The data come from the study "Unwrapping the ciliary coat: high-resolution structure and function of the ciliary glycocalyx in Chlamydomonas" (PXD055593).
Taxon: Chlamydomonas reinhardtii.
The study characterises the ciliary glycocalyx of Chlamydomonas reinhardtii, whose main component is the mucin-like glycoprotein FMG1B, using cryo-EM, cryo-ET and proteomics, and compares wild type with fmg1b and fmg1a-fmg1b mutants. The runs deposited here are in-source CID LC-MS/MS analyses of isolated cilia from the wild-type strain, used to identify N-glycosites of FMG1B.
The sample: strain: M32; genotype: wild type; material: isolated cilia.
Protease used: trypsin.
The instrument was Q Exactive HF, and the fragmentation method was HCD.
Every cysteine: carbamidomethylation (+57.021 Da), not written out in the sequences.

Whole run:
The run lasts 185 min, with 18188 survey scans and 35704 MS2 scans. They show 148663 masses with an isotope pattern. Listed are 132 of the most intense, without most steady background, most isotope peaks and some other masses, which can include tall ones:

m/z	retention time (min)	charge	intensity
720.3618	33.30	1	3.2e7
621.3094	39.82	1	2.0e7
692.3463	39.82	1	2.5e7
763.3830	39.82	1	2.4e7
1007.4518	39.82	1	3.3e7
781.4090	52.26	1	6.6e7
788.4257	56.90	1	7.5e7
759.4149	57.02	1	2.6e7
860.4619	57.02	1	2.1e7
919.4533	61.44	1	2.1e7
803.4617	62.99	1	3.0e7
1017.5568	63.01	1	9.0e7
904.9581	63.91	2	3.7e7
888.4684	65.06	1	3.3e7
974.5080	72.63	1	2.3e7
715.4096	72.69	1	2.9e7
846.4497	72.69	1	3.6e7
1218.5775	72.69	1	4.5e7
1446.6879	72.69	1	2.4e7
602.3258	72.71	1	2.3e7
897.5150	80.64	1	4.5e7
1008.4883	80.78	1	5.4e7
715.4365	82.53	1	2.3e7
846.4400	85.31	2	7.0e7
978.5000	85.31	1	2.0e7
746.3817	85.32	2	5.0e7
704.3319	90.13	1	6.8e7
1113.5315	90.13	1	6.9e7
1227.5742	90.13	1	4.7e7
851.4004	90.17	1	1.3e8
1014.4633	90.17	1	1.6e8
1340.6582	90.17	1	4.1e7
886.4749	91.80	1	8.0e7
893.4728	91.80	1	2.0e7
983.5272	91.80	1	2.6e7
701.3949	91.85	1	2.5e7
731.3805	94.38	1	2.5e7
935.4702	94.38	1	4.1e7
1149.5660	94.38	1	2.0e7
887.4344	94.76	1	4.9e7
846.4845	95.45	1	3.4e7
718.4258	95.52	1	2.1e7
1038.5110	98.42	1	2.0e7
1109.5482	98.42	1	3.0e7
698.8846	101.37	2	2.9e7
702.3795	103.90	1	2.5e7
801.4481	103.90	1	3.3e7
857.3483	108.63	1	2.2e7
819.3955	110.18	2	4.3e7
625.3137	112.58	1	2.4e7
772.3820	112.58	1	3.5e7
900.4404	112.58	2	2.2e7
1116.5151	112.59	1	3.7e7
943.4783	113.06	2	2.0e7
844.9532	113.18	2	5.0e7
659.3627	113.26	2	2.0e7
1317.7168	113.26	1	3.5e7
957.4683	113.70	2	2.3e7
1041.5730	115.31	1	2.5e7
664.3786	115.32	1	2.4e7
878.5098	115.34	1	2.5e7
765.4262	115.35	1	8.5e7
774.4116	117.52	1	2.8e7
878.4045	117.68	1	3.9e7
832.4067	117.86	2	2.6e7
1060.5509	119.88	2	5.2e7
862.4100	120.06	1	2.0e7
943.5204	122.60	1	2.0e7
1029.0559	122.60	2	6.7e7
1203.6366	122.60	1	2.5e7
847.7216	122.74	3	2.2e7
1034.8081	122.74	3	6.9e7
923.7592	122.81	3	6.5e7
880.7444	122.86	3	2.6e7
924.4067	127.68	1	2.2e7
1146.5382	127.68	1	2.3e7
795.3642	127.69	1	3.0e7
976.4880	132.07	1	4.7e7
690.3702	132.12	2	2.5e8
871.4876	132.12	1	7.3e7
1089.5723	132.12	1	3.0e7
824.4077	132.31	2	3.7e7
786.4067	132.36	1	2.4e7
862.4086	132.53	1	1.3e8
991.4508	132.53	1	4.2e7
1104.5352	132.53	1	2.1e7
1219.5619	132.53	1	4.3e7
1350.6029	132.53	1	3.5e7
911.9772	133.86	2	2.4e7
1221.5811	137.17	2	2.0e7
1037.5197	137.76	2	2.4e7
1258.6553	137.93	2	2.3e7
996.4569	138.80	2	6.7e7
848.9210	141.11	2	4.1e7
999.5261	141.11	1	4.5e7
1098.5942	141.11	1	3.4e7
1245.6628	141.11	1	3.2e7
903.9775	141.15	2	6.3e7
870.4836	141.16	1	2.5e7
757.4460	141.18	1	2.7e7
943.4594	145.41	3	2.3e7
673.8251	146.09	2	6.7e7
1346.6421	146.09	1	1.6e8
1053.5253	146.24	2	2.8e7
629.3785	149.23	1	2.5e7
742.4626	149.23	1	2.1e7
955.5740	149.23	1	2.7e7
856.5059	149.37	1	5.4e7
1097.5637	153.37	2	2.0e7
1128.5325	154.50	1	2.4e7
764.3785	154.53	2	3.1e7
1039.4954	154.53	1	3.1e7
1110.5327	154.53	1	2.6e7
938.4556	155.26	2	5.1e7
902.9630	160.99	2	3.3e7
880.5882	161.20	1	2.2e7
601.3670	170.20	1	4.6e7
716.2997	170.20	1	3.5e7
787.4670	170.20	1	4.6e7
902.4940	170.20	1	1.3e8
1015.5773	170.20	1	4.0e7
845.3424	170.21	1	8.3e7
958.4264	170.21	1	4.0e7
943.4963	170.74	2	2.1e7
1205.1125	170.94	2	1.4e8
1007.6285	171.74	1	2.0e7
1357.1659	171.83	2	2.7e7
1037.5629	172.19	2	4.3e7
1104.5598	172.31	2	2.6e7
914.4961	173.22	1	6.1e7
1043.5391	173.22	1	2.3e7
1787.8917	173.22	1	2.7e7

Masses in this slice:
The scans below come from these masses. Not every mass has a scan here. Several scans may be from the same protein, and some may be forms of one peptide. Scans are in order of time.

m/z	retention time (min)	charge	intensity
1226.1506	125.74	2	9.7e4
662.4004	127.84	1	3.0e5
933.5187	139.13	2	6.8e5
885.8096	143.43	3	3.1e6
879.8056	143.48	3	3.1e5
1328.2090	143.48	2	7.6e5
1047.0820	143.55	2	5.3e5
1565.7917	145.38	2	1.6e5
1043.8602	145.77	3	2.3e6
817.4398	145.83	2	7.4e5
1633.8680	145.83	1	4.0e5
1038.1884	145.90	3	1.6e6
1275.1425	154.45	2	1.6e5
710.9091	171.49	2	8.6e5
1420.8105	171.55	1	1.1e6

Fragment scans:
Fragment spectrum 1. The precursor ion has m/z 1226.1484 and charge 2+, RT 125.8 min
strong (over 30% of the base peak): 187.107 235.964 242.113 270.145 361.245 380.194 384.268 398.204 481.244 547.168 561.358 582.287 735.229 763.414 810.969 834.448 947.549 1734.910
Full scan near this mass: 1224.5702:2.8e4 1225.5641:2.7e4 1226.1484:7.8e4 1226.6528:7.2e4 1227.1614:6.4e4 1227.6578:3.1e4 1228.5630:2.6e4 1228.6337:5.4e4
Ion assignments: 361.245 is y3 +TLK, 561.358 is y5 +TV, 763.414 is y7 +SD, 834.448 is y8 +A, 947.549 is y9 +L, 1734.910 is y17, 187.107 is b2 +SV, 398.204 is b5-H2O
Call: SVASATTVTGTTNEALLASDTVTLK
Chance of being right: 90%
Protein: Uncharacterized protein (CHLRE_09g392867v5, A0A2K3DCH9)

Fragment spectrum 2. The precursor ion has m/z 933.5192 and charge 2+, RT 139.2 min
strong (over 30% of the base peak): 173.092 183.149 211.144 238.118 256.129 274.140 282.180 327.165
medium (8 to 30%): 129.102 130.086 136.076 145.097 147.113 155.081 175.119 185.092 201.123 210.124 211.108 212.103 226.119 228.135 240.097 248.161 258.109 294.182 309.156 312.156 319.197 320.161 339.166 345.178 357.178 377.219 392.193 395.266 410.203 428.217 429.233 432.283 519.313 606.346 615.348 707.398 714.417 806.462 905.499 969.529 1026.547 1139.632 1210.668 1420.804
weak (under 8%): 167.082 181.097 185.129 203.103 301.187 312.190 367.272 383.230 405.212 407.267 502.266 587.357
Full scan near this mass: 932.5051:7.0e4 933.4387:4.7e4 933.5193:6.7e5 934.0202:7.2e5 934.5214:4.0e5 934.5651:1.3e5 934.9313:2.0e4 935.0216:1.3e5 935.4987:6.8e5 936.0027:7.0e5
Ion assignments: 147.113 is y1 +K, 248.161 is y2 +T, 319.197 is y3 +A, 432.283 is y4 +I, 519.313 is y5 +S, 606.346 is y6 +S, 707.398 is y7 +T, 806.462 is y8 +V, 969.529 is y9 +Y, 1026.547 is y10 +G, 1139.632 is y11 +L, 1210.668 is y12 +A, 1420.804 is y14 +PI, 173.092 is b2 +AT, 274.140 is b3 +T, 345.178 is b4 +A, 129.102 is y1-H2O, 130.086 is y1-NH3, 301.187 is y3-H2O, 155.081 is b2-H2O, 256.129 is b3-H2O, 327.165 is b4-H2O, 428.217 is b5-H2O, 145.097 is a2, 183.149 is PI-CO internal, 185.092 is TT-H2O internal, 185.129 is IA internal, 201.123 is VT internal, 203.103 is TT internal, 211.144 is PI internal, 282.180 is PIA internal, 294.182 is TPI-H2O internal, 312.190 is TPI internal, 320.161 is GYV internal, 383.230 is ATPI internal, 395.266 is PIAL internal, 405.212 is ALGY internal, 615.348 is PIALGY internal, 136.076 is immonium Y
Call: ATTATPIALGYVTSSIATK
Chance of being right: 99%
Protein: Uncharacterized protein (CHLRE_09g392867v5, A0A2K3DCH9)

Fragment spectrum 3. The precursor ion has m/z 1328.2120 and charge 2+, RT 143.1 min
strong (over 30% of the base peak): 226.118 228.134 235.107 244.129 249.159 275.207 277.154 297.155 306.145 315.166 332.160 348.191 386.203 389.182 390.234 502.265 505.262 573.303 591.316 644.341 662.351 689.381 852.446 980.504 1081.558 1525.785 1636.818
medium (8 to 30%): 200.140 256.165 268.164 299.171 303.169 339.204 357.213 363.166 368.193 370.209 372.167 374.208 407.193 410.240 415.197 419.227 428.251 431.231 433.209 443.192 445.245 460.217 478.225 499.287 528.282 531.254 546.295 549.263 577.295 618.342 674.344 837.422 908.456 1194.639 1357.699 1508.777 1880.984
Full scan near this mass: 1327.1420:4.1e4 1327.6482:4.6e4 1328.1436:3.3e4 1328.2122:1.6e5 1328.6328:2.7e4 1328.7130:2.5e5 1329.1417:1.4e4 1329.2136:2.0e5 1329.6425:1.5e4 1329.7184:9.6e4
Ion assignments: 275.207 is y2 +KK, 390.234 is y3 +D, 505.262 is y4 +D, 618.342 is y5 +I, 689.381 is y6 +A, 852.446 is y7 +Y, 980.504 is y9 +GA, 1081.558 is y10 +T, 1194.639 is y11 +L, 1357.699 is y12 +Y, 1525.785 is y14 +PA, 1880.984 is y17 +NIQ, 277.154 is b2 +IY, 348.191 is b3 +A, 419.227 is b4 +A, 591.316 is b6 +TA, 662.351 is b7 +A, 1508.777 is y14-NH3, 1636.818 is y15-NH3, 502.265 is b5-H2O, 573.303 is b6-H2O, 644.341 is b7-H2O, 249.159 is a2, 200.140 is IN-CO internal, 226.118 is QP internal, 228.134 is IN internal, 235.107 is YA internal, 244.129 is DK internal, 256.165 is AAI internal, 297.155 is QPA internal, 299.171 is AIN internal, 306.145 is YAA internal, 315.166 is AATA internal, 332.160 is PAY internal, 339.204 is IQP internal, 357.213 is TAAI internal, 363.166 is GAYA internal, 370.209 is AAIN internal, 407.193 is YAAT internal, 410.240 is IQPA internal, 445.245 is PAYL internal, 460.217 is QPAY internal, 546.295 is PAYLT internal
Call: IYAATAAINIQPAYLTGAYAIDDKK
Chance of being right: 99%
Protein: Uncharacterized protein (CHLRE_09g392867v5, A0A2K3DCH9)

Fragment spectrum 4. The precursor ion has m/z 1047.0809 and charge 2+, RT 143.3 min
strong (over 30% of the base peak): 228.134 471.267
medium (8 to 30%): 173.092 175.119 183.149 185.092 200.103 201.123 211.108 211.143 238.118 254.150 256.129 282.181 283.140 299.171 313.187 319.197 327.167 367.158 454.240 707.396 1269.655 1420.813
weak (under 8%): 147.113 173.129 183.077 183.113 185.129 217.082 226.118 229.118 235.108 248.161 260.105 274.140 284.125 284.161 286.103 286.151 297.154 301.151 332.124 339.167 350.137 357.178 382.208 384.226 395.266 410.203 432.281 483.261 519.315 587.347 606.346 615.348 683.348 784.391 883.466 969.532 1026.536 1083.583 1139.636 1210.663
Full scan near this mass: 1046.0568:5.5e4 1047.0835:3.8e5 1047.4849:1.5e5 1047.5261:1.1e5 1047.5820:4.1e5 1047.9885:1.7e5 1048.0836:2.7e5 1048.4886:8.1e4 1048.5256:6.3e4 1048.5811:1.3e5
Relative to scan 2, the neutral mass is about 227.12 Da heavier. The peaks in common include scan 2's y5, y6, y7, y9, y10, y11, y12 and y14.
Ion assignments: 147.113 is y1 +K, 248.161 is y2 +T, 319.197 is y3 +A, 432.281 is y4 +I, 519.315 is y5 +S, 606.346 is y6 +S, 707.396 is y7 +T, 969.532 is y9 +YV, 1026.536 is y10 +G, 1139.636 is y11 +L, 1210.663 is y12 +A, 1420.813 is y14 +PI, 228.134 is b2 +VQ, 299.171 is b3 +A, 211.108 is b2-NH3, 382.208 is b4-H2O, 483.261 is b5-H2O, 256.129 is ATT-H2O internal, 274.140 is ATT internal, 282.181 is PIA internal, 283.140 is QAT-H2O internal, 301.151 is QAT internal, 395.266 is PIAL internal, 615.348 is PIALGY internal
Call: VQATTATPIALGYVTSSIATK
Chance of being right: 99%
Protein: Uncharacterized protein (CHLRE_09g392867v5, A0A2K3DCH9)

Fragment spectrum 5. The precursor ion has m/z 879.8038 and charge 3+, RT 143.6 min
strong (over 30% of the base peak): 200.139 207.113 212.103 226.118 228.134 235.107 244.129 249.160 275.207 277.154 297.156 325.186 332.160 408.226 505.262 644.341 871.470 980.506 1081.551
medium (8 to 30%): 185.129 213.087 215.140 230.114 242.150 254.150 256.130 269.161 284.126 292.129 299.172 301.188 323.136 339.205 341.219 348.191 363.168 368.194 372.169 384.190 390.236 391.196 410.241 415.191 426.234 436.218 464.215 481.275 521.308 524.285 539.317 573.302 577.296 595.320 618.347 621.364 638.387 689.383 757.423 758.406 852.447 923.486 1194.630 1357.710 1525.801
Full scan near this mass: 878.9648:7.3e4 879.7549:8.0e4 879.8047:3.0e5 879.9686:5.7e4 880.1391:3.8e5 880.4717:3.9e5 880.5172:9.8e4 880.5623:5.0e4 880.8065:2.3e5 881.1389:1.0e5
Relative to scan 3, the neutral mass is about 18.02 Da lighter. Recurring here: that scan's y5, y6, y7, y9, y10, y11, y12 and y14. Shifted by that mass: scan 3's b6 to 573.302, b7 to 644.341.
Ion assignments: 275.207 is y2 +KK, 390.236 is y3 +D, 505.262 is y4 +D, 618.347 is y5 +I, 689.383 is y6 +A, 852.447 is y7 +Y, 923.486 is y8 +A, 980.506 is y9 +G, 1081.551 is y10 +T, 1194.630 is y11 +L, 1357.710 is y12 +Y, 1525.801 is y14 +PA, 277.154 is b2 +IY, 348.191 is b3 +A, 573.302 is b6 +AT(-h2o)A, 644.341 is b7 +A, 757.423 is b8 +I, 871.470 is b9 +N, 244.129 is y4-H2O^2, 249.160 is a2, 185.129 is AI internal, 200.139 is IN-CO internal, 207.113 is YA-CO internal, 212.103 is TGA-H2O internal, 215.140 is LT internal, 226.118 is QP internal, 228.134 is IN internal, 230.114 is TGA internal, 235.107 is YA internal, 242.150 is IQ internal, 292.129 is GAY internal, 297.156 is QPA internal, 299.172 is AIN internal, 332.160 is PAY internal, 339.205 is IQP internal, 341.219 is INI internal, 363.168 is GAYA internal, 410.241 is IQPA internal
Call: IYAAT(-h2o)AAINIQPAYLTGAYAIDDKK
Chance of being right: 80%
Protein: Uncharacterized protein (CHLRE_09g392867v5, A0A2K3DCH9), if the peptide is right

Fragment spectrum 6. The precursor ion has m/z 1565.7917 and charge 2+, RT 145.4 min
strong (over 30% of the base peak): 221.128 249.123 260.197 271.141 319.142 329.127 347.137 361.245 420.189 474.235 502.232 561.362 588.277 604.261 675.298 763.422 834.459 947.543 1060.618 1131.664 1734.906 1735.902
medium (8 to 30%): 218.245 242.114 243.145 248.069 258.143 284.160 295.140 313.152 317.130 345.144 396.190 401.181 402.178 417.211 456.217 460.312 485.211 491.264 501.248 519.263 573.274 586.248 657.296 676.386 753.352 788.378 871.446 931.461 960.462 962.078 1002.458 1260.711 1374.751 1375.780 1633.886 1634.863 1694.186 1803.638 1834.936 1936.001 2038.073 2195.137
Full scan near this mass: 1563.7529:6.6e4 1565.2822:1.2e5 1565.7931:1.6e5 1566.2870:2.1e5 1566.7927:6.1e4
Ion assignments: 260.197 is y2 +LK, 361.245 is y3 +T, 460.312 is y4 +V, 561.362 is y5 +T, 676.386 is y6 +D, 763.422 is y7 +S, 834.459 is y8 +A, 947.543 is y9 +L, 1060.618 is y10 +L, 1131.664 is y11 +A, 1260.711 is y12 +E, 1374.751 is y13 +N, 1633.886 is y16 +GTT, 1734.906 is y17 +T, 249.123 is b2 +TF, 420.189 is b4 +NG, 519.263 is b5 +V, 402.178 is b4-H2O, 501.248 is b5-H2O, 502.232 is b5-NH3, 221.128 is a2, 491.264 is a5, 248.069 is CS internal, 258.143 is SVA internal, 271.141 is NGV internal, 317.130 is GVC internal, 319.142 is FNG internal, 329.127 is VCS-H2O internal, 345.144 is TNE internal, 347.137 is VCS internal, 1735.902 is y17 isotope
Call: TFNGVCSVASATTVTGTTNEALLASDTVTLK picked at isotope +1
Chance of being right: 55%
Close rivals: TFNGVCSVASATTVTGTTN(deam)EALLASDTVTLK 15%
Deamidation and a 13C precursor both add about 1 Da.
Protein: Uncharacterized protein (CHLRE_09g392867v5, A0A2K3DCH9), if the peptide is right

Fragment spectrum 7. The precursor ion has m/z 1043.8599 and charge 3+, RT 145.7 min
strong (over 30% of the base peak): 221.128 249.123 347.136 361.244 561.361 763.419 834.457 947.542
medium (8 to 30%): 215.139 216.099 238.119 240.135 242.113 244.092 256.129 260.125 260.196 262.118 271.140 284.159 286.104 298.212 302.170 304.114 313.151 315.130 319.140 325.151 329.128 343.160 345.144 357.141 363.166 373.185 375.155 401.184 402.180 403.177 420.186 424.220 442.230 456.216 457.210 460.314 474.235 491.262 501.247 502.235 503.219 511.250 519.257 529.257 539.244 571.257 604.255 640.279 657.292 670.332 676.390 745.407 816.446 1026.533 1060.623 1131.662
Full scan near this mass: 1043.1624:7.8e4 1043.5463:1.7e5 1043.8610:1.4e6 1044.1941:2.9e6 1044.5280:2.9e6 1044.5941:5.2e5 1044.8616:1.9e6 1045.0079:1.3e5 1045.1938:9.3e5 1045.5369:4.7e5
Relative to scan 1, this peptide measures about 678.28 Da heavier. The peaks in common include that scan's y3, y5, y7, y8 and y9.
Ion assignments: 260.196 is y2 +LK, 361.244 is y3 +T, 460.314 is y4 +V, 561.361 is y5 +T, 676.390 is y6 +D, 763.419 is y7 +S, 834.457 is y8 +A, 947.542 is y9 +L, 1060.623 is y10 +L, 1131.662 is y11 +A, 249.123 is b2 +TF, 363.166 is b3 +N, 420.186 is b4 +G, 519.257 is b5 +V, 745.407 is y7-H2O, 816.446 is y8-H2O, 402.180 is b4-H2O, 501.247 is b5-H2O, 502.235 is b5-NH3, 221.128 is a2, 491.262 is a5, 215.139 is TL internal, 216.099 is TN internal, 242.113 is SAT-H2O internal, 244.092 is NE internal, 260.125 is SAT internal, 262.118 is FN internal, 271.140 is NGV internal, 284.159 is TTV-H2O internal, 286.104 is SDT-H2O internal, 298.212 is ALL internal, 302.170 is TTV internal, 304.114 is SDT internal, 315.130 is NEA internal, 319.140 is FNG internal, 329.128 is VCS-H2O internal, 347.136 is VCS internal
Call: TFNGVCSVASATTVTGTTNEALLASDTVTLK
Chance of being right: 90%
Protein: Uncharacterized protein (CHLRE_09g392867v5, A0A2K3DCH9)

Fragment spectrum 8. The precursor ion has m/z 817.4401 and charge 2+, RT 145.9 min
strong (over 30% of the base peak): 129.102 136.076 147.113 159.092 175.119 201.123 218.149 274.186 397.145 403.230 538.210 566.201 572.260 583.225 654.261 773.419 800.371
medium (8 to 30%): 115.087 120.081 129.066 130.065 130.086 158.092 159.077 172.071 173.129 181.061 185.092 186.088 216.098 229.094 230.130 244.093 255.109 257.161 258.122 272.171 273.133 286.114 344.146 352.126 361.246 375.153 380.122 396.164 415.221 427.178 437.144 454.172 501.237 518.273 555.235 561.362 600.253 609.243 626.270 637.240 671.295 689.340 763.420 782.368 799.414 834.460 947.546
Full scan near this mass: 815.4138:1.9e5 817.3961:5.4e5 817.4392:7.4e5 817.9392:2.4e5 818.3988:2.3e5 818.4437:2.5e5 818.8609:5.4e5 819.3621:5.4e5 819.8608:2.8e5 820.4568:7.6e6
Relative to scan 1, this peptide measures about 817.42 Da lighter. The peaks in common include that scan's y3, y5, y7, y8 and y9.
Ion assignments: 147.113 is y1 +K, 361.246 is y3 +TL, 561.362 is y5 +TV, 763.420 is y7 +SD, 834.460 is y8 +A, 947.546 is y9 +L, 159.077 is b2 +GT, 129.102 is y1-H2O, 130.086 is y1-NH3
Call: GTTNEALLASDTVTLK
Chance of being right: 85%
Protein: Uncharacterized protein (CHLRE_09g392867v5, A0A2K3DCH9)

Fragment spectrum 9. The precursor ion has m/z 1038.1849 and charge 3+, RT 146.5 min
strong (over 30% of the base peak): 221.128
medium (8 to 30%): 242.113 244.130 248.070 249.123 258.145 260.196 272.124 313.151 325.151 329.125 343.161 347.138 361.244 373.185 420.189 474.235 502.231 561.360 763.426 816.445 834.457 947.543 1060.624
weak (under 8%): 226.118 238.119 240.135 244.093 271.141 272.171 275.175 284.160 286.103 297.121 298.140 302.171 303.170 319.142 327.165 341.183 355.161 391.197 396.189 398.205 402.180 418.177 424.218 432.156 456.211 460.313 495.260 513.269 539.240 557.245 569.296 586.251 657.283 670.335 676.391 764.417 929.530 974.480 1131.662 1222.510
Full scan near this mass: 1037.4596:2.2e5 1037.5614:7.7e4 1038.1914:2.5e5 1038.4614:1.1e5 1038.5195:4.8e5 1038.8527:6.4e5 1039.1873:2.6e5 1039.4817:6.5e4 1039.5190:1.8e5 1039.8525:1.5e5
Ion assignments: 260.196 is y2 +LK, 361.244 is y3 +T, 460.313 is y4 +V, 561.360 is y5 +T, 676.391 is y6 +D, 763.426 is y7 +S, 834.457 is y8 +A, 947.543 is y9 +L, 1060.624 is y10 +L, 1131.662 is y11 +A, 249.123 is b2 +TF, 420.189 is b4 +NG, 816.445 is y8-H2O, 929.530 is y9-H2O, 402.180 is b4-H2O, 502.231 is b5-NH3, 221.128 is a2, 240.135 is SVA-H2O internal, 248.070 is CS internal, 258.145 is SVA internal, 271.141 is NGV internal, 284.160 is TTV-H2O internal, 302.171 is TTV internal, 319.142 is FNG internal, 329.125 is VCS-H2O internal, 347.138 is VCS internal, 418.177 is CSVA internal
Call: TFNGVCSVASATTVTGTTN(-nh3)EALLASDTVTLK
Chance of being right: 15%
Close rivals: TFN(-nh3)GVCSVASATTVTGTTNEALLASDTVTLK 15%
Positional isomers that this scan does not fully resolve.
Protein: Uncharacterized protein (CHLRE_09g392867v5, A0A2K3DCH9), if the peptide is right

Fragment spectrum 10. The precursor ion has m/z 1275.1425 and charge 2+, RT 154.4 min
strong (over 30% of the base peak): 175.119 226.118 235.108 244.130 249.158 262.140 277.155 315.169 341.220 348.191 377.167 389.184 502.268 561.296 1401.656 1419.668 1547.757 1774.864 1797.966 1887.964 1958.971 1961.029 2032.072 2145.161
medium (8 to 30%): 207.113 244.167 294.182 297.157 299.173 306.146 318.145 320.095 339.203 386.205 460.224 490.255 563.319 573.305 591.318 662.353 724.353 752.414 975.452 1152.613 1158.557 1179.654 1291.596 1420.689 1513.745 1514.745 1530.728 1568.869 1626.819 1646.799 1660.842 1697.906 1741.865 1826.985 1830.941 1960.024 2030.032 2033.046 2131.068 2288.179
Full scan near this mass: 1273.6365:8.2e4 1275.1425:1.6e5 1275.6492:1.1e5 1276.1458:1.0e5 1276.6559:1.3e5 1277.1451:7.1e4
Ion assignments: no assignments
Call: not identified

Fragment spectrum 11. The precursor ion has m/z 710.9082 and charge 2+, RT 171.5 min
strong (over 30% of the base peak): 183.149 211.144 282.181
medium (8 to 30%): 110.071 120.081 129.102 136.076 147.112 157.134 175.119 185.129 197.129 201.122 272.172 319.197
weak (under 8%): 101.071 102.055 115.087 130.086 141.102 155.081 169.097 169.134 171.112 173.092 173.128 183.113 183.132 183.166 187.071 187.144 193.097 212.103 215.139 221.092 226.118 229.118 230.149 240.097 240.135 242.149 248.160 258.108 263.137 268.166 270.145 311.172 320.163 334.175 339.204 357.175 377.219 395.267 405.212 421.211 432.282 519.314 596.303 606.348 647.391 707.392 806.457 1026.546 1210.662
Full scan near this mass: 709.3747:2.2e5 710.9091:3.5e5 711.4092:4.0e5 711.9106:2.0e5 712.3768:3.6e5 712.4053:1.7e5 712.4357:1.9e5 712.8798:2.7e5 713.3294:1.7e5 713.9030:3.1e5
Relative to scan 2, this peptide measures about 445.22 Da lighter. The peaks in common include that scan's y3, y4, y5, y6, y7, y8, y10 and y12.
Ion assignments: 147.112 is y1 +K, 248.160 is y2 +T, 319.197 is y3 +A, 432.282 is y4 +I, 519.314 is y5 +S, 606.348 is y6 +S, 707.392 is y7 +T, 806.457 is y8 +V, 1026.546 is y10 +GY, 1210.662 is y12 +AL, 211.144 is b2 +PI, 282.181 is b3 +A, 395.267 is b4 +L, 129.102 is y1-H2O, 130.086 is y1-NH3, 230.149 is y2-H2O, 183.149 is a2, 155.081 is AT-H2O internal, 157.134 is IA-CO internal, 171.112 is LG internal, 173.092 is AT internal, 173.128 is VT-CO internal, 183.113 is VT-H2O internal, 185.129 is IA internal, 193.097 is GY-CO internal, 201.122 is VT internal, 221.092 is GY internal, 242.149 is ALG internal, 263.137 is YV internal, 320.163 is GYV internal, 334.175 is LGY internal, 405.212 is ALGY internal, 136.076 is immonium Y
Call: PIALGYVTSSIATK
Chance of being right: 99%
Protein: Uncharacterized protein (CHLRE_09g392867v5, A0A2K3DCH9)

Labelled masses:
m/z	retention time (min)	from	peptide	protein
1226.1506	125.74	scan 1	SVASATTVTGTTNEALLASDTVTLK	Uncharacterized protein (A0A2K3DCH9)
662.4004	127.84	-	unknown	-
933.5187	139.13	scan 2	ATTATPIALGYVTSSIATK	Uncharacterized protein (A0A2K3DCH9)
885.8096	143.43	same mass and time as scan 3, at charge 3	IYAATAAINIQPAYLTGAYAIDDKK	Uncharacterized protein (A0A2K3DCH9)
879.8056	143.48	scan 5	IYAAT(-h2o)AAINIQPAYLTGAYAIDDKK (uncertain)	Uncharacterized protein (A0A2K3DCH9), if the peptide is right
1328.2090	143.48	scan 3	IYAATAAINIQPAYLTGAYAIDDKK	Uncharacterized protein (A0A2K3DCH9)
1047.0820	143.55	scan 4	VQATTATPIALGYVTSSIATK	Uncharacterized protein (A0A2K3DCH9)
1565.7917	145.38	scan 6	TFNGVCSVASATTVTGTTNEALLASDTVTLK picked at isotope +1 (uncertain)	Uncharacterized protein (A0A2K3DCH9), if the peptide is right
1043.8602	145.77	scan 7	TFNGVCSVASATTVTGTTNEALLASDTVTLK	Uncharacterized protein (A0A2K3DCH9)
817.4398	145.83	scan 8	GTTNEALLASDTVTLK	Uncharacterized protein (A0A2K3DCH9)
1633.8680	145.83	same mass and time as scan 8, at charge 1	GTTNEALLASDTVTLK	Uncharacterized protein (A0A2K3DCH9)
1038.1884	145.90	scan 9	TFNGVCSVASATTVTGTTN(-nh3)EALLASDTVTLK (only a guess)	Uncharacterized protein (A0A2K3DCH9), if the peptide is right
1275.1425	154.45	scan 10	unknown	-
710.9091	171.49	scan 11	PIALGYVTSSIATK	Uncharacterized protein (A0A2K3DCH9)
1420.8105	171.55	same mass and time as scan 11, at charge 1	PIALGYVTSSIATK	Uncharacterized protein (A0A2K3DCH9)

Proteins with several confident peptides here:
- Scans 1, 2, 3, 4, 7, 8 and 11: 7 peptides of Uncharacterized protein (CHLRE_09g392867v5, A0A2K3DCH9). These scans cover residues 1465-1485, 1633-1663 and 1677-1701 of its 4389 residues. Scans 5, 6 and 9 may belong here too.